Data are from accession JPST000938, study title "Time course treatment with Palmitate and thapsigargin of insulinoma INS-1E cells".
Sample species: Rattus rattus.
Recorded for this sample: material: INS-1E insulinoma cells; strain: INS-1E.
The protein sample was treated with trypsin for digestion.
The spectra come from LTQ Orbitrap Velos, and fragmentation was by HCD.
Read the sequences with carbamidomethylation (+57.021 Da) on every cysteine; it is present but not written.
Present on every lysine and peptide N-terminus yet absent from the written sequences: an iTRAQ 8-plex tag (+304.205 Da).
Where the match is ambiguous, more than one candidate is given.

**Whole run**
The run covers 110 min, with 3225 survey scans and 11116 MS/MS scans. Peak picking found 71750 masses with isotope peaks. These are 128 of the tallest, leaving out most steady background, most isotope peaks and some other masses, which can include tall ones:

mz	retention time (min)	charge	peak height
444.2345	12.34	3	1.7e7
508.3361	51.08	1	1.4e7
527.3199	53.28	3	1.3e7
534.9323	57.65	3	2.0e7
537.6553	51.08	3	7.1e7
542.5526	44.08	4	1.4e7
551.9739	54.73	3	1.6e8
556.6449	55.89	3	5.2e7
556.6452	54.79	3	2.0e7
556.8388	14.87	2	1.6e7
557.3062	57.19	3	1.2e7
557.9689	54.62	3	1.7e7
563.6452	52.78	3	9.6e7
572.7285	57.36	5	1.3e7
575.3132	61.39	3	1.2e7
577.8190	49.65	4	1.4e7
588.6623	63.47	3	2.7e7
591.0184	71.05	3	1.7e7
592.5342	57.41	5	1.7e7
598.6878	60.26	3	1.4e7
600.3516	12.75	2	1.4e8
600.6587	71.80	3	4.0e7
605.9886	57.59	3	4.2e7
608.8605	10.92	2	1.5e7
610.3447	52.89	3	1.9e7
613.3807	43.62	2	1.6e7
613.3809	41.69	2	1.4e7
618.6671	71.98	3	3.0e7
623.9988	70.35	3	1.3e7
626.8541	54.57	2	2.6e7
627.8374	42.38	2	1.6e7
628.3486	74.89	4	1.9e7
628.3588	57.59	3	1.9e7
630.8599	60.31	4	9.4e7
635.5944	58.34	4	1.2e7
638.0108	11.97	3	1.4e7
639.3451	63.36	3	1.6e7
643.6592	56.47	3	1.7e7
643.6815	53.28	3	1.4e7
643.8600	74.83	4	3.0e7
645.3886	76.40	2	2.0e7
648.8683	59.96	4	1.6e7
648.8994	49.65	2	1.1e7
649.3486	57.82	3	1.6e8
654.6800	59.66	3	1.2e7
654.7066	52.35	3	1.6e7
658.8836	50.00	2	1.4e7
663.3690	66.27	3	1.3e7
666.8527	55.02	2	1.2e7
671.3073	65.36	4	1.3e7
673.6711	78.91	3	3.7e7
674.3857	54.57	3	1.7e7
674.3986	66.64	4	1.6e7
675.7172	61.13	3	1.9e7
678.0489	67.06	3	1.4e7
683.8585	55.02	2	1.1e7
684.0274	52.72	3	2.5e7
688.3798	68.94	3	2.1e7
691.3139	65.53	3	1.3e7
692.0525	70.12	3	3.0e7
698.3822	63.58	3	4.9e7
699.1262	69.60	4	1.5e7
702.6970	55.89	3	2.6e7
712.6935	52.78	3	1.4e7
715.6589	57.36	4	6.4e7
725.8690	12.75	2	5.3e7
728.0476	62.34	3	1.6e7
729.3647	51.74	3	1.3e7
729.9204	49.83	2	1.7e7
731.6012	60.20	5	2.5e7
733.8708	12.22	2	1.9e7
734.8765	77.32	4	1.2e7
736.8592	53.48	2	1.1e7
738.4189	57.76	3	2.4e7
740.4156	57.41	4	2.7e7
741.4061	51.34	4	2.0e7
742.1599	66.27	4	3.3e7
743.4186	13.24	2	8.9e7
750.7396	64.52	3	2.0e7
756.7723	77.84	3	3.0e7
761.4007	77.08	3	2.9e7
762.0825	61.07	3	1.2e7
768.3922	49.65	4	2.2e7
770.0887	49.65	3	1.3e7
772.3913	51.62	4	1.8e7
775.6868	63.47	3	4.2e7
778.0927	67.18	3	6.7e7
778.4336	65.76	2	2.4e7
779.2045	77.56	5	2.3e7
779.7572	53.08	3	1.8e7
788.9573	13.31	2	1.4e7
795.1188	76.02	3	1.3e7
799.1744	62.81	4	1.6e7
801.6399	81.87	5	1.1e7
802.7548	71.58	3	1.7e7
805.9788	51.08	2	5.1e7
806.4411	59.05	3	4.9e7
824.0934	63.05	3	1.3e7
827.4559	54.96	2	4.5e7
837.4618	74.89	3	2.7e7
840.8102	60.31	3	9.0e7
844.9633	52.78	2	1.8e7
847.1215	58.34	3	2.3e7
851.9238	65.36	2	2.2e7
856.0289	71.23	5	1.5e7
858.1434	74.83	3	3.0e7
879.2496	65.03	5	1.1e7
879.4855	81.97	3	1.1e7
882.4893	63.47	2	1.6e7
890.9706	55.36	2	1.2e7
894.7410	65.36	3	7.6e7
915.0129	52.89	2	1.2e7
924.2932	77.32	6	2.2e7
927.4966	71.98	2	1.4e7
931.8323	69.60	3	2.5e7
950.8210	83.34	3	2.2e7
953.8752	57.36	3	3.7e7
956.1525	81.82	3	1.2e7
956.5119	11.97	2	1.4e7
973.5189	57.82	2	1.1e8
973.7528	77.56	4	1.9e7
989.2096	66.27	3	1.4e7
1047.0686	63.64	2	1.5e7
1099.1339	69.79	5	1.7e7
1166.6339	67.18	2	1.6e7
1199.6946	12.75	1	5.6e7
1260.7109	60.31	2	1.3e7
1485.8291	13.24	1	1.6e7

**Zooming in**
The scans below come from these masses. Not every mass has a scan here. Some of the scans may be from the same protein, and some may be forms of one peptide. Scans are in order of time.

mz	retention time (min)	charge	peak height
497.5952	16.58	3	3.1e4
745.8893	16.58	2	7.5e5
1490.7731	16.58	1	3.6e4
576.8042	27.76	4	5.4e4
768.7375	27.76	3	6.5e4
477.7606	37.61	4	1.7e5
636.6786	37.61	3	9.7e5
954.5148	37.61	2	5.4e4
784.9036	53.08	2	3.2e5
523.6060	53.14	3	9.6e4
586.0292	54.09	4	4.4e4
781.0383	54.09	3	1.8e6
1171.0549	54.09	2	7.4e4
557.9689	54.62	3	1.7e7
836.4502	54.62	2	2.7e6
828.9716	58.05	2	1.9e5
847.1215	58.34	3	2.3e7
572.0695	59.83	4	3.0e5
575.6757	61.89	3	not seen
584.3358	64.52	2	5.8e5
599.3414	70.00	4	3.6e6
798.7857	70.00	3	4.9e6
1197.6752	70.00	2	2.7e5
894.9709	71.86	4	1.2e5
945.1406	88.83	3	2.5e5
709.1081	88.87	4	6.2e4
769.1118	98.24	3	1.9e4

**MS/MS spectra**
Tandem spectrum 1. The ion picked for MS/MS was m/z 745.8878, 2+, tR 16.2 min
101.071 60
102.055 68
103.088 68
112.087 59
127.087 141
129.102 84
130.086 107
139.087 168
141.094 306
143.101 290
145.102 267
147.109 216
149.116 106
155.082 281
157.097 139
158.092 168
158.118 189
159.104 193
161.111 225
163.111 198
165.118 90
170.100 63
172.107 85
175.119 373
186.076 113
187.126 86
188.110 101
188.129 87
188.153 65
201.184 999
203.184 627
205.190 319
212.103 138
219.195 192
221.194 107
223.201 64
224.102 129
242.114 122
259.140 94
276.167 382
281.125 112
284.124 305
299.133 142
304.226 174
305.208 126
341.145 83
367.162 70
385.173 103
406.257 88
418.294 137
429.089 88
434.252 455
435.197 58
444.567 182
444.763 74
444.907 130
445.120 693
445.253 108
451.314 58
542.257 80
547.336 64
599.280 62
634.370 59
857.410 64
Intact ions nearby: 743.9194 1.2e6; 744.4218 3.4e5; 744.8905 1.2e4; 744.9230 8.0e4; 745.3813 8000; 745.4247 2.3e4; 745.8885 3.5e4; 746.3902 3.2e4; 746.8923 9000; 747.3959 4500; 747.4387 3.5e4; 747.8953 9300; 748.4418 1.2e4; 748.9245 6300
Best hit: ELSPGSGPGETR
ID confidence: probable
From: Erythrocyte membrane protein band 4.1-like 2 (Epb41l2, A0A0G2K162, Rattus norvegicus)
Peak assignments:
101.071 60 n/a
102.055 68 E immonium
103.088 68 n/a
112.087 59 R-NH3 immonium
127.087 141 n/a
129.102 84 n/a
130.086 107 n/a
139.087 168 n/a
141.094 306 n/a
143.101 290 n/a
145.102 267 n/a
147.109 216 n/a
149.116 106 n/a
155.082 281 n/a
157.097 139 n/a
158.092 168 y1-NH3
158.118 189 n/a
159.104 193 n/a
161.111 225 n/a
163.111 198 n/a
165.118 90 n/a
170.100 63 n/a
172.107 85 n/a
175.119 373 y1
186.076 113 n/a
187.126 86 n/a
188.110 101 n/a
188.129 87 n/a
188.153 65 n/a
201.184 999 n/a
203.184 627 n/a
205.190 319 n/a
212.103 138 n/a
219.195 192 n/a
221.194 107 n/a
223.201 64 n/a
224.102 129 n/a
242.114 122 n/a
259.140 94 y2-NH3
276.167 382 y2
281.125 112 n/a
284.124 305 n/a
299.133 142 n/a
304.226 174 n/a
305.208 126 whole tag
341.145 83 n/a
367.162 70 n/a
385.173 103 n/a
406.257 88 a1
418.294 137 n/a
429.089 88 n/a
434.252 455 b1
435.197 58 n/a
444.567 182 n/a
444.763 74 n/a
444.907 130 n/a
445.120 693 n/a
445.253 108 n/a
451.314 58 n/a
542.257 80 y5-NH3
547.336 64 b2
599.280 62 y6-NH3
634.370 59 b3
857.410 64 y9

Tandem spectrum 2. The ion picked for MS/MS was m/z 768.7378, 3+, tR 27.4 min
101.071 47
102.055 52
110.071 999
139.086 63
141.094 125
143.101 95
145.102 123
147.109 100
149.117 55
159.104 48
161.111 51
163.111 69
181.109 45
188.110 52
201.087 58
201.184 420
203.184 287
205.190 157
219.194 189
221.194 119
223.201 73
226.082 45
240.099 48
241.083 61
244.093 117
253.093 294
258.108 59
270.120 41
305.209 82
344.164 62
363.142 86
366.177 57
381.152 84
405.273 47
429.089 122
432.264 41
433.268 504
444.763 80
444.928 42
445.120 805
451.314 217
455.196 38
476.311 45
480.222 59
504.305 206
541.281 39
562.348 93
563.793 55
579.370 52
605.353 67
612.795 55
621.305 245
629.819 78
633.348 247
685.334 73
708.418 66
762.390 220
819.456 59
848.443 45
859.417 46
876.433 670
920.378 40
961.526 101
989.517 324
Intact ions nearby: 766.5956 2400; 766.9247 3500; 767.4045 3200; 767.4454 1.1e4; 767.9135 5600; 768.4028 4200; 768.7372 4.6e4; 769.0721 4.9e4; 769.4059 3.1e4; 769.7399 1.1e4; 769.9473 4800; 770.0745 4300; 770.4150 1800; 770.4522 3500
Best hit: QAEENLHDQVQEQK
ID confidence: secure
From: Early endosome antigen 1 (Eea1, A0A8I6AIN6, Rattus norvegicus)
Peak assignments:
101.071 47 Q immonium
102.055 52 E immonium
110.071 999 H immonium
139.086 63 n/a
141.094 125 n/a
143.101 95 n/a
145.102 123 n/a
147.109 100 n/a
149.117 55 n/a
159.104 48 n/a
161.111 51 n/a
163.111 69 n/a
181.109 45 n/a
188.110 52 n/a
201.087 58 AE internal
201.184 420 n/a
203.184 287 n/a
205.190 157 n/a
219.194 189 n/a
221.194 119 n/a
223.201 73 n/a
226.082 45 EN-H2O internal
240.099 48 QE-H2O internal
241.083 61 n/a
244.093 117 EN internal
253.093 294 HD internal
258.108 59 QE internal
270.120 41 n/a
305.209 82 whole tag
344.164 62 n/a
363.142 86 n/a
366.177 57 LHD internal
381.152 84 HDQ internal
405.273 47 a1
429.089 122 n/a
432.264 41 n/a
433.268 504 b1
444.763 80 n/a
444.928 42 n/a
445.120 805 n/a
451.314 217 y1
455.196 38 n/a
476.311 45 a2
480.222 59 NLHD internal
504.305 206 b2
541.281 39 n/a
562.348 93 y2-NH3
563.793 55 b7^2+
579.370 52 y2
605.353 67 a3
612.795 55 b8-NH3^2+
621.305 245 b8^2+
629.819 78 n/a
633.348 247 b3
685.334 73 b9^2+
708.418 66 y3
762.390 220 b4
819.456 59 y4-NH3
848.443 45 a5
859.417 46 n/a
876.433 670 b5
920.378 40 n/a
961.526 101 a6
989.517 324 b6

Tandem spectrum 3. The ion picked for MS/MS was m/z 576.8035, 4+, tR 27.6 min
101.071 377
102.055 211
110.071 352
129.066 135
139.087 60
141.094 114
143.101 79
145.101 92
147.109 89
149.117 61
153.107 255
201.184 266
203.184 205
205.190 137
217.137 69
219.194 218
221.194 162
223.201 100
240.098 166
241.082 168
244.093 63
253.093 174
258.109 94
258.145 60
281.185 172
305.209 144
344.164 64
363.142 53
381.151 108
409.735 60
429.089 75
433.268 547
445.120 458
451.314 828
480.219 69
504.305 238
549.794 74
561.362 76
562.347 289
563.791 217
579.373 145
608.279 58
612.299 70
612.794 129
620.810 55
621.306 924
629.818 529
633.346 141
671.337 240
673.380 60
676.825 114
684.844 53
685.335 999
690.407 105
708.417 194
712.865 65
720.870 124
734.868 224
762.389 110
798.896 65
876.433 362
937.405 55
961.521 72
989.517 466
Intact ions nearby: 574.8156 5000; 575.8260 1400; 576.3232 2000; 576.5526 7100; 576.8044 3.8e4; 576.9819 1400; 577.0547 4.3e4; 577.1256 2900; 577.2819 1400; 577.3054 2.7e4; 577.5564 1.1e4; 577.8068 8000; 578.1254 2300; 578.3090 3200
The same neutral mass as scan 2, at another charge and at about the same time. Recurring here: that scan's b5, b6, b7^2+, b8^2+, b9^2+, y1, y2 and y3.
Best hit: QAEENLHDQVQEQK
ID confidence: secure
From: Early endosome antigen 1 (Eea1, A0A8I6AIN6, Rattus norvegicus)
Peak assignments:
101.071 377 Q immonium
102.055 211 E immonium
110.071 352 H immonium
129.066 135 n/a
139.087 60 n/a
141.094 114 n/a
143.101 79 n/a
145.101 92 n/a
147.109 89 n/a
149.117 61 n/a
153.107 255 n/a
201.184 266 n/a
203.184 205 n/a
205.190 137 n/a
217.137 69 n/a
219.194 218 n/a
221.194 162 n/a
223.201 100 n/a
240.098 166 QE-H2O internal
241.082 168 n/a
244.093 63 EN internal
253.093 174 HD internal
258.109 94 QE internal
258.145 60 n/a
281.185 172 n/a
305.209 144 whole tag
344.164 64 n/a
363.142 53 n/a
381.151 108 HDQ internal
409.735 60 y4-H2O^2+
429.089 75 n/a
433.268 547 b1
445.120 458 n/a
451.314 828 y1
480.219 69 NLHD internal
504.305 238 b2
549.794 74 n/a
561.362 76 y2-H2O
562.347 289 y2-NH3
563.791 217 b7^2+
579.373 145 y2
608.279 58 n/a
612.299 70 b8-H2O^2+
612.794 129 b8-NH3^2+
620.810 55 n/a
621.306 924 b8^2+
629.818 529 n/a
633.346 141 b3
671.337 240 n/a
673.380 60 n/a
676.825 114 b9-NH3^2+
684.844 53 n/a
685.335 999 b9^2+
690.407 105 y3-H2O
708.417 194 y3
712.865 65 n/a
720.870 124 n/a
734.868 224 b10^2+
762.389 110 b4
798.896 65 b11^2+
876.433 362 b5
937.405 55 n/a
961.521 72 a6
989.517 466 b6

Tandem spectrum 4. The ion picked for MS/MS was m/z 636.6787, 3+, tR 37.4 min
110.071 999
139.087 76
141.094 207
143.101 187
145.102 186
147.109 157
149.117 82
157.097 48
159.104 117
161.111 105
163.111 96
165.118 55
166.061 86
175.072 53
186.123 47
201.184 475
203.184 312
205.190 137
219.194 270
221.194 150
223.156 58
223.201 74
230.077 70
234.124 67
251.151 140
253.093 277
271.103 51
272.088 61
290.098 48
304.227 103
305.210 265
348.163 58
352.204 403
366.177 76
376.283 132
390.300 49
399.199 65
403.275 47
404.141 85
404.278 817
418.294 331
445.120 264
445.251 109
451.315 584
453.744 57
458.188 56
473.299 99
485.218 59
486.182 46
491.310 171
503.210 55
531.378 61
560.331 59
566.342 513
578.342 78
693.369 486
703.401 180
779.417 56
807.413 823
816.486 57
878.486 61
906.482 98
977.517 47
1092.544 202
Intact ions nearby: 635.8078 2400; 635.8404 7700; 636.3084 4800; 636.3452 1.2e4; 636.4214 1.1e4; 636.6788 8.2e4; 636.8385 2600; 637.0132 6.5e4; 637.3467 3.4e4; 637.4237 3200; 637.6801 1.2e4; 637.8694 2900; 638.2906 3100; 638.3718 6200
Best hit: VSSDNVADLHDK
ID confidence: secure
From: Proteasome subunit beta type-5 (Psmb5, P28075, Rattus norvegicus)
Peak assignments:
110.071 999 H immonium
139.087 76 n/a
141.094 207 n/a
143.101 187 n/a
145.102 186 n/a
147.109 157 n/a
149.117 82 n/a
157.097 48 n/a
159.104 117 n/a
161.111 105 n/a
163.111 96 n/a
165.118 55 n/a
166.061 86 n/a
175.072 53 SS internal
186.123 47 n/a
201.184 475 n/a
203.184 312 n/a
205.190 137 n/a
219.194 270 n/a
221.194 150 n/a
223.156 58 LH-CO internal
223.201 74 n/a
230.077 70 DN internal
234.124 67 n/a
251.151 140 LH internal
253.093 277 HD internal
271.103 51 n/a
272.088 61 SSD-H2O internal
290.098 48 SSD internal
304.227 103 n/a
305.210 265 whole tag
348.163 58 n/a
352.204 403 y3^2+
366.177 76 DLH internal
376.283 132 a1
390.300 49 n/a
399.199 65 n/a
403.275 47 n/a
404.141 85 SSDN internal
404.278 817 b1
418.294 331 n/a
445.120 264 n/a
445.251 109 n/a
451.315 584 y1
453.744 57 n/a
458.188 56 n/a
473.299 99 b2-H2O
485.218 59 n/a
486.182 46 n/a
491.310 171 b2
503.210 55 n/a
531.378 61 n/a
560.331 59 b3-H2O
566.342 513 y2
578.342 78 b3
693.369 486 b4
703.401 180 y3
779.417 56 a5
807.413 823 b5
816.486 57 y4
878.486 61 a6
906.482 98 b6
977.517 47 b7
1092.544 202 b8

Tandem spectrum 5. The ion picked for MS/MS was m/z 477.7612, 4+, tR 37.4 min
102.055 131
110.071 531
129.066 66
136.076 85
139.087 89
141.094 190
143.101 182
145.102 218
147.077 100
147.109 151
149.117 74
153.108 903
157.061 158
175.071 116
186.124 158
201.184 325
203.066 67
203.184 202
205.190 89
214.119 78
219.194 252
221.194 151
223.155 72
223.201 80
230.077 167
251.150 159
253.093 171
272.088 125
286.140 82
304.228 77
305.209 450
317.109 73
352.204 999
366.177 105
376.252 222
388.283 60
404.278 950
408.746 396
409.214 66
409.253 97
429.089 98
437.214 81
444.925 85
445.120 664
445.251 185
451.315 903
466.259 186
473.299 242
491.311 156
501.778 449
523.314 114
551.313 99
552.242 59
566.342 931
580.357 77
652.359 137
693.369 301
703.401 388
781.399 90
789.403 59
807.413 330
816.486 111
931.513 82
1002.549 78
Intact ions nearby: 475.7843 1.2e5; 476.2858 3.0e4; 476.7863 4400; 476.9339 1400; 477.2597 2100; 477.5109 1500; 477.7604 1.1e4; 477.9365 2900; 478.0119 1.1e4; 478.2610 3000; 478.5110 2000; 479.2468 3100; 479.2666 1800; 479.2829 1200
Same neutral mass as scan 4, at another charge and at about the same time. Shared peaks include scan 4's b2, b4, b5, y1, y2, y3, y3^2+ and y4.
Best hit: VSSDNVADLHDK
ID confidence: secure
From: Proteasome subunit beta type-5 (Psmb5, P28075, Rattus norvegicus)
Peak assignments:
102.055 131 n/a
110.071 531 H immonium
129.066 66 n/a
136.076 85 n/a
139.087 89 n/a
141.094 190 n/a
143.101 182 n/a
145.102 218 n/a
147.077 100 SS-CO internal
147.109 151 n/a
149.117 74 n/a
153.108 903 n/a
157.061 158 SS-H2O internal
175.071 116 SS internal
186.124 158 NV-CO internal
201.184 325 n/a
203.066 67 SD internal
203.184 202 n/a
205.190 89 n/a
214.119 78 NV internal
219.194 252 n/a
221.194 151 n/a
223.155 72 LH-CO internal
223.201 80 n/a
230.077 167 DN internal
251.150 159 LH internal
253.093 171 HD internal
272.088 125 n/a
286.140 82 VAD internal
304.228 77 n/a
305.209 450 whole tag
317.109 73 SDN internal
352.204 999 y3^2+
366.177 105 DLH internal
376.252 222 n/a
388.283 60 n/a
404.278 950 b1
408.746 396 y4^2+
409.214 66 n/a
409.253 97 y4^2+ M+1
429.089 98 n/a
437.214 81 ADLH internal
444.925 85 n/a
445.120 664 n/a
445.251 185 n/a
451.315 903 y1
466.259 186 y5^2+
473.299 242 b2-H2O
491.311 156 b2
501.778 449 y6^2+
523.314 114 n/a
551.313 99 y7^2+
552.242 59 n/a
566.342 931 y2
580.357 77 n/a
652.359 137 n/a
693.369 301 b4
703.401 388 y3
781.399 90 n/a
789.403 59 b5-H2O
807.413 330 b5
816.486 111 y4
931.513 82 y5
1002.549 78 y6

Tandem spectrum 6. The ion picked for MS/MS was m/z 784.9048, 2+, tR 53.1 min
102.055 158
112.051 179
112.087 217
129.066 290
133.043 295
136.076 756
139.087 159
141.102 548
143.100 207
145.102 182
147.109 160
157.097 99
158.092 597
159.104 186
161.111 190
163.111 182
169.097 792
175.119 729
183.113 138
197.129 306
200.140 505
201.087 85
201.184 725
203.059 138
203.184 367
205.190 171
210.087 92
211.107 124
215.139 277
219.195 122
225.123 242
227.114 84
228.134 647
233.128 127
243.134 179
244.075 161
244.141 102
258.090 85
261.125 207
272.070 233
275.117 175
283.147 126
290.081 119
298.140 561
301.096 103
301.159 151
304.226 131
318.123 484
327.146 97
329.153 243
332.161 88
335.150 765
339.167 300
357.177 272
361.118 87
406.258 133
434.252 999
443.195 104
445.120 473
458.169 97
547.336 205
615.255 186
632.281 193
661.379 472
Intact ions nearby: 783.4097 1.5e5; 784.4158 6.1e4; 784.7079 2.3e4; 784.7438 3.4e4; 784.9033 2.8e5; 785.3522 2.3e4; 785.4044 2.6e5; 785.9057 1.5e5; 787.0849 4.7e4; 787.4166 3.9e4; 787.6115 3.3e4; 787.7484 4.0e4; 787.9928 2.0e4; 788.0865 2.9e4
Best hit: ELNIYPAECR
ID confidence: secure
From: DNA-directed RNA polymerase I subunit RPA2 (Polr1b, O54888, Rattus norvegicus)
Peak assignments:
102.055 158 E immonium
112.051 179 n/a
112.087 217 R-NH3 immonium
129.066 290 n/a
133.043 295 C(cam) immonium
136.076 756 Y immonium
139.087 159 n/a
141.102 548 n/a
143.100 207 n/a
145.102 182 n/a
147.109 160 n/a
157.097 99 n/a
158.092 597 y1-NH3
159.104 186 n/a
161.111 190 n/a
163.111 182 n/a
169.097 792 n/a
175.119 729 y1
183.113 138 n/a
197.129 306 n/a
200.140 505 n/a
201.087 85 n/a
201.184 725 n/a
203.059 138 n/a
203.184 367 n/a
205.190 171 n/a
210.087 92 n/a
211.107 124 n/a
215.139 277 n/a
219.195 122 n/a
225.123 242 n/a
227.114 84 n/a
228.134 647 n/a
233.128 127 n/a
243.134 179 n/a
244.075 161 n/a
244.141 102 n/a
258.090 85 n/a
261.125 207 n/a
272.070 233 n/a
275.117 175 n/a
283.147 126 n/a
290.081 119 n/a
298.140 561 PAE internal
301.096 103 n/a
301.159 151 n/a
304.226 131 n/a
318.123 484 y2-NH3
327.146 97 n/a
329.153 243 n/a
332.161 88 YPA internal
335.150 765 y2
339.167 300 n/a
357.177 272 n/a
361.118 87 AEC internal
406.258 133 a1
434.252 999 b1
443.195 104 n/a
445.120 473 n/a
458.169 97 PAEC internal
547.336 205 b2
615.255 186 y5-NH3
632.281 193 y5
661.379 472 b3

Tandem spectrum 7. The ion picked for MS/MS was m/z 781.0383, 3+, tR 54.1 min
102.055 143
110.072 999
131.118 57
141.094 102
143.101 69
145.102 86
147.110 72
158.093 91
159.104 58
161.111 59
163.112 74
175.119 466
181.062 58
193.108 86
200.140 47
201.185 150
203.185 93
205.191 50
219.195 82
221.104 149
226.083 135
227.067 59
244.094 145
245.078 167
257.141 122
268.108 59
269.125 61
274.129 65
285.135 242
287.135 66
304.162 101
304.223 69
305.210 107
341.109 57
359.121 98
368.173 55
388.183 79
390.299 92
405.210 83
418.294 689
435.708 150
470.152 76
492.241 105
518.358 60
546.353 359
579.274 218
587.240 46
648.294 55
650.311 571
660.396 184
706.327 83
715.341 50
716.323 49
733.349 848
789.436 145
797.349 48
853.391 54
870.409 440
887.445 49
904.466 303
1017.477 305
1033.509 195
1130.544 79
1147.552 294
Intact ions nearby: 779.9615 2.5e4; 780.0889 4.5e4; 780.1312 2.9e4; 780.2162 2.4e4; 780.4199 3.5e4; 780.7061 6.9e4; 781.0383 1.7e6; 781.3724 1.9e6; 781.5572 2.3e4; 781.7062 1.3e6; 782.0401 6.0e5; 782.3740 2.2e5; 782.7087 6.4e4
Best hit: LQNEDENIFHM[Oxidation]ASSTER
ID confidence: secure
From: BCLAF1 and THRAP3 family member 3 (Bclaf3, B2GUW9, Rattus norvegicus)
Peak assignments:
102.055 143 E immonium
110.072 999 H immonium
131.118 57 n/a
141.094 102 n/a
143.101 69 n/a
145.102 86 n/a
147.110 72 n/a
158.093 91 y1-NH3
159.104 58 n/a
161.111 59 n/a
163.112 74 n/a
175.119 466 y1
181.062 58 n/a
193.108 86 n/a
200.140 47 n/a
201.185 150 n/a
203.185 93 n/a
205.191 50 n/a
219.195 82 n/a
221.104 149 n/a
226.083 135 NE-H2O internal
227.067 59 ED-H2O internal
244.094 145 NE internal
245.078 167 ED internal
257.141 122 FH-CO internal
268.108 59 n/a
269.125 61 n/a
274.129 65 n/a
285.135 242 FH internal
287.135 66 y2-NH3
304.162 101 y2
304.223 69 n/a
305.210 107 whole tag
341.109 57 NED-H2O internal
359.121 98 NED internal
368.173 55 n/a
388.183 79 y3-NH3
390.299 92 a1
405.210 83 y3
418.294 689 b1
435.708 150 n/a
470.152 76 n/a
492.241 105 y4
518.358 60 a2
546.353 359 b2
579.274 218 y5
587.240 46 n/a
648.294 55 n/a
650.311 571 y6
660.396 184 b3
706.327 83 n/a
715.341 50 n/a
716.323 49 n/a
733.349 848 y7-CH4SO
789.436 145 b4
797.349 48 y7
853.391 54 n/a
870.409 440 y8-CH4SO
887.445 49 b5-NH3
904.466 303 b5
1017.477 305 y9-CH4SO
1033.509 195 b6
1130.544 79 y10-CH4SO
1147.552 294 b7

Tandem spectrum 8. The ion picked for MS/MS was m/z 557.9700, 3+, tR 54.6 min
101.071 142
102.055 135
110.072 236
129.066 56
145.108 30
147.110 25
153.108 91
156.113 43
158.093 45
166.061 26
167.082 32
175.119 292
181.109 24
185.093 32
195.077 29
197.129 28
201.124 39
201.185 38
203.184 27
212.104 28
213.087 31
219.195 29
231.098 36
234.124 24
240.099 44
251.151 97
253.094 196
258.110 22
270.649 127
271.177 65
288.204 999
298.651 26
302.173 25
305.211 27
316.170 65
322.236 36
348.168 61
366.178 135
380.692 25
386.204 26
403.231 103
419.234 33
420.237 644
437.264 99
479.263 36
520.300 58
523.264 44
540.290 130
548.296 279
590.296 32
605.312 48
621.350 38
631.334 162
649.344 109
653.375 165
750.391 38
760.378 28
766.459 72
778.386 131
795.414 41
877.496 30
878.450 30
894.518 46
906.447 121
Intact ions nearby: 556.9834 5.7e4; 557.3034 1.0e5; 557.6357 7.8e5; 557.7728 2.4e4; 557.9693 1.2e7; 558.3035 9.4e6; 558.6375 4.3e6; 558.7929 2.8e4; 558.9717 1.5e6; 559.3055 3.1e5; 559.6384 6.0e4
Best hit: DQTEQILHDIR
ID confidence: secure
From: Trifunctional purine biosynthetic protein adenosine-3 (Gart, A6JLG8, Rattus norvegicus)
Peak assignments:
101.071 142 Q immonium
102.055 135 E immonium
110.072 236 H immonium
129.066 56 n/a
145.108 30 n/a
147.110 25 n/a
153.108 91 n/a
156.113 43 n/a
158.093 45 y1-NH3
166.061 26 n/a
167.082 32 n/a
175.119 292 y1
181.109 24 n/a
185.093 32 n/a
195.077 29 n/a
197.129 28 n/a
201.124 39 n/a
201.185 38 n/a
203.184 27 n/a
212.104 28 n/a
213.087 31 TE-H2O internal
219.195 29 n/a
231.098 36 TE internal
234.124 24 n/a
240.099 44 EQ-H2O internal
251.151 97 LH internal
253.094 196 HD internal
258.110 22 EQ internal
270.649 127 y4^2+
271.177 65 y2-NH3
288.204 999 y2
298.651 26 n/a
302.173 25 n/a
305.211 27 whole tag
316.170 65 n/a
322.236 36 n/a
348.168 61 n/a
366.178 135 LHD internal
380.692 25 n/a
386.204 26 y3-NH3
403.231 103 y3
419.234 33 n/a
420.237 644 b1
437.264 99 n/a
479.263 36 ILHD internal
520.300 58 a2
523.264 44 y4-NH3
540.290 130 y4
548.296 279 b2
590.296 32 n/a
605.312 48 n/a
621.350 38 a3
631.334 162 b3-H2O
649.344 109 b3
653.375 165 y5
750.391 38 a4
760.378 28 b4-H2O
766.459 72 y6
778.386 131 b4
795.414 41 n/a
877.496 30 y7-NH3
878.450 30 a5
894.518 46 y7
906.447 121 b5

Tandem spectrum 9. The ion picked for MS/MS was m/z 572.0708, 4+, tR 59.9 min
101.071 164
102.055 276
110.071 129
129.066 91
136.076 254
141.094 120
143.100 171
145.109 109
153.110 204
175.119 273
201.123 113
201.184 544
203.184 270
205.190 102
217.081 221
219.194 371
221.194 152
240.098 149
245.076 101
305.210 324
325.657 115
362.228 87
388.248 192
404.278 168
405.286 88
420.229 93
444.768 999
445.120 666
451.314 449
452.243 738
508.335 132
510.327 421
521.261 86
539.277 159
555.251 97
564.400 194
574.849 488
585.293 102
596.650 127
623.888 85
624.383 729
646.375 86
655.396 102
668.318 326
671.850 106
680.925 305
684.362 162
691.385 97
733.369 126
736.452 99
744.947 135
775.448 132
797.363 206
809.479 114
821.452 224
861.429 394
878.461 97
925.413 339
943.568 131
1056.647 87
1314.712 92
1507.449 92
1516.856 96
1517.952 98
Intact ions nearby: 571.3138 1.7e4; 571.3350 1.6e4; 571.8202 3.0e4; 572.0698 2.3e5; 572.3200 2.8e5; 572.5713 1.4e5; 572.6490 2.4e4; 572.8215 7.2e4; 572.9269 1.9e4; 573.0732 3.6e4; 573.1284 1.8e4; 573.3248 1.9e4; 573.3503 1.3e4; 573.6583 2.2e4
Best hit: M[Oxidation]SEEQLVELRADIK
ID confidence: secure
From: Spermatogenesis associated, serine-rich 2 (Spats2, A0A8I6ANK6, Rattus norvegicus)
Peak assignments:
101.071 164 Q immonium
102.055 276 E immonium
110.071 129 n/a
129.066 91 n/a
136.076 254 n/a
141.094 120 n/a
143.100 171 n/a
145.109 109 n/a
153.110 204 n/a
175.119 273 n/a
201.123 113 n/a
201.184 544 n/a
203.184 270 n/a
205.190 102 n/a
217.081 221 SE internal
219.194 371 n/a
221.194 152 n/a
240.098 149 n/a
245.076 101 n/a
305.210 324 whole tag
325.657 115 n/a
362.228 87 n/a
388.248 192 n/a
404.278 168 n/a
405.286 88 n/a
420.229 93 n/a
444.768 999 n/a
445.120 666 n/a
451.314 449 y1
452.243 738 b1
508.335 132 n/a
510.327 421 y6^2+
521.261 86 b2-H2O
539.277 159 b2
555.251 97 n/a
564.400 194 y2
574.849 488 y7^2+
585.293 102 n/a
596.650 127 n/a
623.888 85 n/a
624.383 729 y8^2+
646.375 86 n/a
655.396 102 n/a
668.318 326 b3
671.850 106 n/a
680.925 305 y9^2+
684.362 162 n/a
691.385 97 n/a
733.369 126 b4-CH4SO
736.452 99 y10-NH3^2+
744.947 135 y10^2+
775.448 132 n/a
797.363 206 b4
809.479 114 y11^2+
821.452 224 n/a
861.429 394 b12^2+
878.461 97 n/a
925.413 339 b5
943.568 131 n/a
1056.647 87 n/a
1314.712 92 n/a
1507.449 92 n/a
1516.856 96 n/a
1517.952 98 n/a

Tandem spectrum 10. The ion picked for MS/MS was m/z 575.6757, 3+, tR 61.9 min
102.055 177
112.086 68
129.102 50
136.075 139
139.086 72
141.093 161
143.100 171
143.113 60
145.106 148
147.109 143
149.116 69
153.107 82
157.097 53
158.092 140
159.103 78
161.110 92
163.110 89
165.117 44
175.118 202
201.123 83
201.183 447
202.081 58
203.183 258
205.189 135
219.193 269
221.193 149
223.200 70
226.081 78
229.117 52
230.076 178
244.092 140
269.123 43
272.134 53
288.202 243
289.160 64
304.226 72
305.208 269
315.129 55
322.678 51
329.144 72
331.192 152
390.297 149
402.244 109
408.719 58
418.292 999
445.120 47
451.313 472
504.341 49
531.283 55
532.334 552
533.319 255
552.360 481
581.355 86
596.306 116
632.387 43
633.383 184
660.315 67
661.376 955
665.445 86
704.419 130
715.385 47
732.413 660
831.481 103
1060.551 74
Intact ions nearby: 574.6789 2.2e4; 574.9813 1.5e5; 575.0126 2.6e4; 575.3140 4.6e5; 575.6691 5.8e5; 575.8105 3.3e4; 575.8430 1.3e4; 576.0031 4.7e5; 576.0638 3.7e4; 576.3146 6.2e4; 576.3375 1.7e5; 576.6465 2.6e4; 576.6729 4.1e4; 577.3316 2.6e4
Best hit: INEAVNDLTK
ID confidence: probable
From: Tetratricopeptide repeat domain 13 (Ttc13, A0A8I5YBY2, Rattus norvegicus)
Peak assignments:
102.055 177 E immonium
112.086 68 n/a
129.102 50 n/a
136.075 139 n/a
139.086 72 n/a
141.093 161 n/a
143.100 171 n/a
143.113 60 n/a
145.106 148 n/a
147.109 143 n/a
149.116 69 n/a
153.107 82 n/a
157.097 53 n/a
158.092 140 n/a
159.103 78 n/a
161.110 92 n/a
163.110 89 n/a
165.117 44 n/a
175.118 202 n/a
201.123 83 DL-CO internal
201.183 447 n/a
202.081 58 ND-CO internal
203.183 258 n/a
205.189 135 n/a
219.193 269 n/a
221.193 149 n/a
223.200 70 n/a
226.081 78 NE-H2O internal
229.117 52 DL internal
230.076 178 ND internal
244.092 140 NE internal
269.123 43 n/a
272.134 53 n/a
288.202 243 n/a
289.160 64 n/a
304.226 72 n/a
305.208 269 whole tag
315.129 55 NEA internal
322.678 51 n/a
329.144 72 VND internal
331.192 152 n/a
390.297 149 a1
402.244 109 n/a
408.719 58 n/a
418.292 999 b1
445.120 47 n/a
451.313 472 y1
504.341 49 a2
531.283 55 n/a
532.334 552 b2
533.319 255 n/a
552.360 481 y2
581.355 86 n/a
596.306 116 n/a
632.387 43 n/a
633.383 184 a3
660.315 67 n/a
661.376 955 b3
665.445 86 y3
704.419 130 a4
715.385 47 b4-NH3
732.413 660 b4
831.481 103 b5
1060.551 74 b7

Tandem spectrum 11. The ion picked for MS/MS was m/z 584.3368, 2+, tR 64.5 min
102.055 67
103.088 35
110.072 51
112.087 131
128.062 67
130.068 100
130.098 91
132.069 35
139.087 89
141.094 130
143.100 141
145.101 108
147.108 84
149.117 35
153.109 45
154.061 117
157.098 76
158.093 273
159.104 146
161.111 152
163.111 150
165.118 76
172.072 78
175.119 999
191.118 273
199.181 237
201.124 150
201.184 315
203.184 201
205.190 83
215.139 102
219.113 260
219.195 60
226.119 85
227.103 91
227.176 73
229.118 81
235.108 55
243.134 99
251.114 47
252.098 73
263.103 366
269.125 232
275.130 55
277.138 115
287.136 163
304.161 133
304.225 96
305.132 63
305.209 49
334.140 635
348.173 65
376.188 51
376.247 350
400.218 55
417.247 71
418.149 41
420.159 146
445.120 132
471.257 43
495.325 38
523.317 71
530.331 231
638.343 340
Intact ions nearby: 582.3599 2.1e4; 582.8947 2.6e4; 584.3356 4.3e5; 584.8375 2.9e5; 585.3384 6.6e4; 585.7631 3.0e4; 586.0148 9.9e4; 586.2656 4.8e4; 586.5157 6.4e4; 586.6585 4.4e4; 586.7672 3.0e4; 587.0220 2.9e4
Best hit: AFDLIER
ID confidence: secure
From: Importin subunit alpha-6 (Kpna5, Q56R16, Rattus norvegicus)
Peak assignments:
102.055 67 E immonium
103.088 35 n/a
110.072 51 n/a
112.087 131 R-NH3 immonium
128.062 67 n/a
130.068 100 n/a
130.098 91 n/a
132.069 35 n/a
139.087 89 n/a
141.094 130 n/a
143.100 141 n/a
145.101 108 n/a
147.108 84 n/a
149.117 35 n/a
153.109 45 n/a
154.061 117 n/a
157.098 76 n/a
158.093 273 y1-NH3
159.104 146 n/a
161.111 152 n/a
163.111 150 n/a
165.118 76 n/a
172.072 78 n/a
175.119 999 y1
191.118 273 n/a
199.181 237 n/a
201.124 150 n/a
201.184 315 n/a
203.184 201 n/a
205.190 83 n/a
215.139 102 n/a
219.113 260 n/a
219.195 60 n/a
226.119 85 n/a
227.103 91 n/a
227.176 73 n/a
229.118 81 n/a
235.108 55 n/a
243.134 99 n/a
251.114 47 n/a
252.098 73 n/a
263.103 366 n/a
269.125 232 n/a
275.130 55 n/a
277.138 115 n/a
287.136 163 y2-NH3
304.161 133 y2
304.225 96 n/a
305.132 63 n/a
305.209 49 whole tag
334.140 635 n/a
348.173 65 n/a
376.188 51 FDL internal
376.247 350 b1
400.218 55 y3-NH3
417.247 71 y3
418.149 41 n/a
420.159 146 n/a
445.120 132 n/a
471.257 43 n/a
495.325 38 a2
523.317 71 b2
530.331 231 y4
638.343 340 b3

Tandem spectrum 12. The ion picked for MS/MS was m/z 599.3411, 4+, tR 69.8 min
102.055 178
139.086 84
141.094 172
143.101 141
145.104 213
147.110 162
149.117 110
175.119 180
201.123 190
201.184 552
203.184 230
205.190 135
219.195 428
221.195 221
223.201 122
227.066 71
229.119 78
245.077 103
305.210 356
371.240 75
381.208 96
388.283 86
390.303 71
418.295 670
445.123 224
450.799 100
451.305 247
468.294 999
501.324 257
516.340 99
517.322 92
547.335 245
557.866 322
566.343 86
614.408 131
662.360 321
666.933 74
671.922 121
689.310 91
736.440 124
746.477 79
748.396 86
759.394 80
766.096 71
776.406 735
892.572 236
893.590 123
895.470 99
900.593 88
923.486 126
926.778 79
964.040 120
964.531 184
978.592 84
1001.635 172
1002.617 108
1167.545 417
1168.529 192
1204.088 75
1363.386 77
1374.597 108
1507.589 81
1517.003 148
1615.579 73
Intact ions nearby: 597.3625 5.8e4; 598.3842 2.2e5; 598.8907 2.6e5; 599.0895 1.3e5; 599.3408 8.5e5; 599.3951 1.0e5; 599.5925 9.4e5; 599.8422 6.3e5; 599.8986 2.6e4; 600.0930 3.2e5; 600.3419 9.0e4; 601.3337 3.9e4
Best hit: IEDNFEDIITKPPVR
ID confidence: secure
From: Cytoplasmic dynein 1 light intermediate chain 1 (Dync1li1, Q9QXU8, Rattus norvegicus)
Peak assignments:
102.055 178 E immonium
139.086 84 n/a
141.094 172 n/a
143.101 141 n/a
145.104 213 n/a
147.110 162 n/a
149.117 110 n/a
175.119 180 y1
201.123 190 DI-CO internal
201.184 552 n/a
203.184 230 n/a
205.190 135 n/a
219.195 428 n/a
221.195 221 n/a
223.201 122 n/a
227.066 71 ED-H2O internal
229.119 78 DI internal
245.077 103 ED internal
305.210 356 whole tag
371.240 75 y3
381.208 96 n/a
388.283 86 n/a
390.303 71 a1
418.295 670 b1
445.123 224 n/a
450.799 100 y5^2+
451.305 247 n/a
468.294 999 y4
501.324 257 y6^2+
516.340 99 n/a
517.322 92 n/a
547.335 245 b2
557.866 322 y7^2+
566.343 86 n/a
614.408 131 y8^2+
662.360 321 b3
666.933 74 n/a
671.922 121 y9^2+
689.310 91 n/a
736.440 124 y10^2+
746.477 79 n/a
748.396 86 n/a
759.394 80 b4-NH3
766.096 71 n/a
776.406 735 b4
892.572 236 n/a
893.590 123 n/a
895.470 99 a5
900.593 88 y5
923.486 126 b5
926.778 79 n/a
964.040 120 b11^2+
964.531 184 b11^2+ M+1
978.592 84 n/a
1001.635 172 y6
1002.617 108 n/a
1167.545 417 b7
1168.529 192 b7 M+1
1204.088 75 n/a
1363.386 77 n/a
1374.597 108 n/a
1507.589 81 n/a
1517.003 148 n/a
1615.579 73 n/a

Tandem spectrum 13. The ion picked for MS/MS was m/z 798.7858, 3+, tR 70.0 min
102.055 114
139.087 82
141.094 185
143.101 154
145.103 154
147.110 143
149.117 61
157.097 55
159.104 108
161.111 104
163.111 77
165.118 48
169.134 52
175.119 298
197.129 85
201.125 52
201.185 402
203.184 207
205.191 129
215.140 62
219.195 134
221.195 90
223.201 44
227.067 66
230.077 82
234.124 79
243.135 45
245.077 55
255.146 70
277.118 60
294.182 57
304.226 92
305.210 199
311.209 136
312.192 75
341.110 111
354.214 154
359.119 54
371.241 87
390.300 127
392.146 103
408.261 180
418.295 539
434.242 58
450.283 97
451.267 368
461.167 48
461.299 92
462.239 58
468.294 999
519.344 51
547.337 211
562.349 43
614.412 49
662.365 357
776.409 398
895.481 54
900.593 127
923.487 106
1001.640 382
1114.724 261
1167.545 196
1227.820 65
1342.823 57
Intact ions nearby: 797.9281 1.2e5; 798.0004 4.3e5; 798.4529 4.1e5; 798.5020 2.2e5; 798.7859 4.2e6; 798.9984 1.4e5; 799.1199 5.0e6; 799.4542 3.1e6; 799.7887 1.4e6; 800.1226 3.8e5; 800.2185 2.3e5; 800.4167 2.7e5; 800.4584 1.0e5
The same neutral mass as scan 12, in a different charge state and at about the same time. Shared peaks include scan 12's b5, b7, y1, y3, y4, y5, y6 and y8^2+.
Best hit: IEDNFEDIITKPPVR
ID confidence: secure
From: Cytoplasmic dynein 1 light intermediate chain 1 (Dync1li1, Q9QXU8, Rattus norvegicus)
Peak assignments:
102.055 114 E immonium
139.087 82 n/a
141.094 185 n/a
143.101 154 n/a
145.103 154 n/a
147.110 143 n/a
149.117 61 n/a
157.097 55 n/a
159.104 108 n/a
161.111 104 n/a
163.111 77 n/a
165.118 48 n/a
169.134 52 PV-CO internal
175.119 298 y1
197.129 85 PV internal
201.125 52 n/a
201.185 402 n/a
203.184 207 n/a
205.191 129 n/a
215.140 62 IT internal
219.195 134 n/a
221.195 90 n/a
223.201 44 n/a
227.067 66 ED-H2O internal
230.077 82 DN internal
234.124 79 n/a
243.135 45 n/a
245.077 55 ED internal
255.146 70 n/a
277.118 60 FE internal
294.182 57 PPV internal
304.226 92 n/a
305.210 199 whole tag
311.209 136 n/a
312.192 75 n/a
341.110 111 EDN-H2O internal
354.214 154 y3-NH3
359.119 54 EDN internal
371.241 87 y3
390.300 127 a1
392.146 103 FED internal
408.261 180 n/a
418.295 539 b1
434.242 58 n/a
450.283 97 y4-H2O
451.267 368 y4-NH3
461.167 48 n/a
461.299 92 n/a
462.239 58 n/a
468.294 999 y4
519.344 51 a2
547.337 211 b2
562.349 43 n/a
614.412 49 y8^2+
662.365 357 b3
776.409 398 b4
895.481 54 a5
900.593 127 y5
923.487 106 b5
1001.640 382 y6
1114.724 261 y7
1167.545 196 b7
1227.820 65 y8
1342.823 57 y9

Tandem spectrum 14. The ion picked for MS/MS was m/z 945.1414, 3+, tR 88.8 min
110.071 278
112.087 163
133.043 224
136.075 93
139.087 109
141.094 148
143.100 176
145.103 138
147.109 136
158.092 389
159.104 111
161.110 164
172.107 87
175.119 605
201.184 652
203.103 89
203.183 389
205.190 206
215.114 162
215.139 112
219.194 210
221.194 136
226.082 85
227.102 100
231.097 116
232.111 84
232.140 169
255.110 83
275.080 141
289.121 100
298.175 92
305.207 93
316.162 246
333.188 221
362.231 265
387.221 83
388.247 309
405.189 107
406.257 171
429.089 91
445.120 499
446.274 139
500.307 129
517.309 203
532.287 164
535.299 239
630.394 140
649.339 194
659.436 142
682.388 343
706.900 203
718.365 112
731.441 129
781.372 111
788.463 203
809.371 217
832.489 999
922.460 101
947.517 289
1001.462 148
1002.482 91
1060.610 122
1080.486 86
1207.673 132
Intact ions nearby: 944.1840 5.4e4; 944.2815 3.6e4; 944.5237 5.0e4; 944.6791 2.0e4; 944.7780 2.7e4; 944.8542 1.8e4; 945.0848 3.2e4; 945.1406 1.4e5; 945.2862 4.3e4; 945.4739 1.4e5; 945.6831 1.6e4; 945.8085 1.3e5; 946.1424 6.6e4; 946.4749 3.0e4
Best hit: TENCLSSCVDRFIDTTLAITGR
ID confidence: secure
From: Mitochondrial import inner membrane translocase subunit Tim8 B (Timm8b, P62078, Rattus norvegicus)
Peak assignments:
110.071 278 n/a
112.087 163 R-NH3 immonium
133.043 224 C(cam) immonium
136.075 93 n/a
139.087 109 n/a
141.094 148 n/a
143.100 176 n/a
145.103 138 n/a
147.109 136 n/a
158.092 389 y1-NH3
159.104 111 n/a
161.110 164 n/a
172.107 87 n/a
175.119 605 y1
201.184 652 n/a
203.103 89 TT internal
203.183 389 n/a
205.190 206 n/a
215.114 162 y2-NH3
215.139 112 TL internal
219.194 210 n/a
221.194 136 n/a
226.082 85 n/a
227.102 100 n/a
231.097 116 n/a
232.111 84 n/a
232.140 169 y2
255.110 83 n/a
275.080 141 NC internal
289.121 100 n/a
298.175 92 n/a
305.207 93 whole tag
316.162 246 y3-NH3
333.188 221 y3
362.231 265 n/a
387.221 83 TTLA internal
388.247 309 n/a
405.189 107 n/a
406.257 171 b1
429.089 91 n/a
445.120 499 n/a
446.274 139 y4
500.307 129 n/a
517.309 203 y5
532.287 164 DRFI internal
535.299 239 b2
630.394 140 y6
649.339 194 b3
659.436 142 n/a
682.388 343 y12^2+
706.900 203 n/a
718.365 112 n/a
731.441 129 y7
781.372 111 a4
788.463 203 n/a
809.371 217 b4
832.489 999 y8
922.460 101 b5
947.517 289 y9
1001.462 148 b14^2+
1002.482 91 n/a
1060.610 122 y10
1080.486 86 n/a
1207.673 132 y11

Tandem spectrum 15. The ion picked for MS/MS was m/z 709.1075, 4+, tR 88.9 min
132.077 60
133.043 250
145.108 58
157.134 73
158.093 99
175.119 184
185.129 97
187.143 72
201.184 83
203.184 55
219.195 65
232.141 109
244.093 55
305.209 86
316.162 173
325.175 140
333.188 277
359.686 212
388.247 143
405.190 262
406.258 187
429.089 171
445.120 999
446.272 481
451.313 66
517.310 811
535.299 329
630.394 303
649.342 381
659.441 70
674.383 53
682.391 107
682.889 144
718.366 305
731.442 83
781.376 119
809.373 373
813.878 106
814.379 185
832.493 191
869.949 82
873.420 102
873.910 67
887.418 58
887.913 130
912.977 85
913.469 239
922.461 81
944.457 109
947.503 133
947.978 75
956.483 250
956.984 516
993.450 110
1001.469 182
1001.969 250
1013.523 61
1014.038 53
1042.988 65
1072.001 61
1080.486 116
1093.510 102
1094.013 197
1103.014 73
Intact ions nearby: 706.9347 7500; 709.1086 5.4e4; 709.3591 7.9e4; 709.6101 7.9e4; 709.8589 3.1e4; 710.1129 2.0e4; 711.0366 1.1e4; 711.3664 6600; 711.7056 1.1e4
The same neutral mass as scan 14, in a different charge state and at about the same time. Shared peaks include that scan's y2, y3, y4, y5, y6, y7, y8 and y12^2+.
Best hit: TENCLSSCVDRFIDTTLAITGR
ID confidence: secure
From: Mitochondrial import inner membrane translocase subunit Tim8 B (Timm8b, P62078, Rattus norvegicus)
Peak assignments:
132.077 60 n/a
133.043 250 C(cam) immonium
145.108 58 n/a
157.134 73 LA-CO internal
158.093 99 y1-NH3
175.119 184 y1
185.129 97 LA internal
187.143 72 n/a
201.184 83 n/a
203.184 55 n/a
219.195 65 n/a
232.141 109 y2
244.093 55 EN internal
305.209 86 whole tag
316.162 173 y3-NH3
325.175 140 n/a
333.188 277 y3
359.686 212 n/a
388.247 143 n/a
405.190 262 n/a
406.258 187 b1
429.089 171 n/a
445.120 999 n/a
446.272 481 y4
451.313 66 n/a
517.310 811 y5
535.299 329 b2
630.394 303 y6
649.342 381 b3
659.441 70 n/a
674.383 53 n/a
682.391 107 y12^2+
682.889 144 y12^2+ M+1
718.366 305 n/a
731.442 83 y7
781.376 119 a4
809.373 373 b4
813.878 106 b11^2+
814.379 185 b11^2+ M+1
832.493 191 y8
869.949 82 n/a
873.420 102 n/a
873.910 67 n/a
887.418 58 b12^2+
887.913 130 n/a
912.977 85 y16^2+
913.469 239 n/a
922.461 81 b5
944.457 109 n/a
947.503 133 n/a
947.978 75 y17-NH3^2+
956.483 250 y17^2+
956.984 516 y17^2+ M+1
993.450 110 n/a
1001.469 182 b14^2+
1001.969 250 b14^2+ M+1
1013.523 61 n/a
1014.038 53 n/a
1042.988 65 b15-H2O^2+
1072.001 61 n/a
1080.486 116 n/a
1093.510 102 b16-H2O^2+
1094.013 197 b16-NH3^2+
1103.014 73 n/a

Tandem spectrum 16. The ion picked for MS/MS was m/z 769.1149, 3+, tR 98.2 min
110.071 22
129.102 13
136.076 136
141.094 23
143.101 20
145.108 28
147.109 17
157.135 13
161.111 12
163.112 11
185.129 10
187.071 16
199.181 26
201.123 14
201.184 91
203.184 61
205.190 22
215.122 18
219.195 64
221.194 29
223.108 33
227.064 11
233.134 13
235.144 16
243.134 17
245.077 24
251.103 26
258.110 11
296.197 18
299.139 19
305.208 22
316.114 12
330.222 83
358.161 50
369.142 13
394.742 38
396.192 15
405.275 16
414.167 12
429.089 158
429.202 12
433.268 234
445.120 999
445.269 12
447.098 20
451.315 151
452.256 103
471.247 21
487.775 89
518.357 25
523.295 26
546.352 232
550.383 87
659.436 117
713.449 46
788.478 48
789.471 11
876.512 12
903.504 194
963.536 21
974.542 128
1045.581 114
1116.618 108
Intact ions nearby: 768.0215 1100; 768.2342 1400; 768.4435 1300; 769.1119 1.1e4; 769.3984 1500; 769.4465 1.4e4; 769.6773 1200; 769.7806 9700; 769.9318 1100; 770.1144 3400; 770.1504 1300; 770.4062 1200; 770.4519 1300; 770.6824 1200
Best hit: QILEDAAALISYYVK
ID confidence: secure
From: SIN3 transcription regulator family member B (Sin3b, A0ABK0LBX2, Rattus norvegicus)
Peak assignments:
110.071 22 n/a
129.102 13 n/a
136.076 136 Y immonium
141.094 23 n/a
143.101 20 n/a
145.108 28 n/a
147.109 17 n/a
157.135 13 AL-CO internal
161.111 12 n/a
163.112 11 n/a
185.129 10 AL internal
187.071 16 DA internal
199.181 26 n/a
201.123 14 IS internal
201.184 91 n/a
203.184 61 n/a
205.190 22 n/a
215.122 18 n/a
219.195 64 n/a
221.194 29 n/a
223.108 33 SY-CO internal
227.064 11 ED-H2O internal
233.134 13 n/a
235.144 16 n/a
243.134 17 LE internal
245.077 24 ED internal
251.103 26 SY internal
258.110 11 DAA internal
296.197 18 n/a
299.139 19 n/a
305.208 22 whole tag
316.114 12 EDA internal
330.222 83 n/a
358.161 50 LED internal
369.142 13 n/a
394.742 38 n/a
396.192 15 n/a
405.275 16 a1
414.167 12 SYY internal
429.089 158 n/a
429.202 12 LEDA internal
433.268 234 b1
445.120 999 n/a
445.269 12 n/a
447.098 20 n/a
451.315 151 y1
452.256 103 n/a
471.247 21 ILED internal
487.775 89 n/a
518.357 25 a2
523.295 26 n/a
546.352 232 b2
550.383 87 y2
659.436 117 b3
713.449 46 y3
788.478 48 b4
789.471 11 b4 M+1
876.512 12 y4
903.504 194 b5
963.536 21 y5
974.542 128 b6
1045.581 114 b7
1116.618 108 b8

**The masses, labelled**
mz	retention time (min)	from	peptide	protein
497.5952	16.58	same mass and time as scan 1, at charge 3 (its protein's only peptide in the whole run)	ELSPGSGPGETR	Epb41l2 (rests on one peptide)
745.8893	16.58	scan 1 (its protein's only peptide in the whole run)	ELSPGSGPGETR	Epb41l2 (rests on one peptide)
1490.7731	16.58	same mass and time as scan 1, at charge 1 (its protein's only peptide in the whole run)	ELSPGSGPGETR	Epb41l2 (rests on one peptide)
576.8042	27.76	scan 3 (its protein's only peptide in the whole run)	QAEENLHDQVQEQK	Eea1 (rests on one peptide)
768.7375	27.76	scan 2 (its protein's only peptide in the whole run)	QAEENLHDQVQEQK	Eea1 (rests on one peptide)
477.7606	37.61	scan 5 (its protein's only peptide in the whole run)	VSSDNVADLHDK	Psmb5 (rests on one peptide)
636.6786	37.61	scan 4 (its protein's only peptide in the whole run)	VSSDNVADLHDK	Psmb5 (rests on one peptide)
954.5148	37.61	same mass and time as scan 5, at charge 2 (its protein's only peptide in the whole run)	VSSDNVADLHDK	Psmb5 (rests on one peptide)
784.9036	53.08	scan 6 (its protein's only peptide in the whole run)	ELNIYPAECR	Polr1b (rests on one peptide)
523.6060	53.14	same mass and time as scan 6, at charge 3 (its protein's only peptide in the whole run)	ELNIYPAECR	Polr1b (rests on one peptide)
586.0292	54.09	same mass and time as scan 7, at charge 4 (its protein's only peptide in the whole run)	LQNEDENIFHM[Oxidation]ASSTER	Bclaf3 (rests on one peptide)
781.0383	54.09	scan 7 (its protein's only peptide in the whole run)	LQNEDENIFHM[Oxidation]ASSTER	Bclaf3 (rests on one peptide)
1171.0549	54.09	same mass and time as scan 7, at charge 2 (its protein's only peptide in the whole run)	LQNEDENIFHM[Oxidation]ASSTER	Bclaf3 (rests on one peptide)
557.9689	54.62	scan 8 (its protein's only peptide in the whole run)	DQTEQILHDIR	Gart (rests on one peptide)
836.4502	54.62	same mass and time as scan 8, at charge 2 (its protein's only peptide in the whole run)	DQTEQILHDIR	Gart (rests on one peptide)
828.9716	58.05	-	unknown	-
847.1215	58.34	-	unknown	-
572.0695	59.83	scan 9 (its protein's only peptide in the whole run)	M[Oxidation]SEEQLVELRADIK	Spats2 (rests on one peptide)
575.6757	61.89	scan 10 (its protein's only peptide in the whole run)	INEAVNDLTK	Ttc13 (rests on one peptide)
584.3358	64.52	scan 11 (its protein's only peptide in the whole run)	AFDLIER	Kpna5 (rests on one peptide)
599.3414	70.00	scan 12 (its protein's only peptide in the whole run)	IEDNFEDIITKPPVR	Dync1li1 (rests on one peptide)
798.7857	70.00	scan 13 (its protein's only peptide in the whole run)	IEDNFEDIITKPPVR	Dync1li1 (rests on one peptide)
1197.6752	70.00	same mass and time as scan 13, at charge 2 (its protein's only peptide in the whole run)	IEDNFEDIITKPPVR	Dync1li1 (rests on one peptide)
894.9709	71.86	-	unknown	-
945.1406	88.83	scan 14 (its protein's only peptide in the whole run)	TENCLSSCVDRFIDTTLAITGR	Timm8b (rests on one peptide)
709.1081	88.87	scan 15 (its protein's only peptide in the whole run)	TENCLSSCVDRFIDTTLAITGR	Timm8b (rests on one peptide)
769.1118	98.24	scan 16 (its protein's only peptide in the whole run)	QILEDAAALISYYVK	Sin3b (rests on one peptide)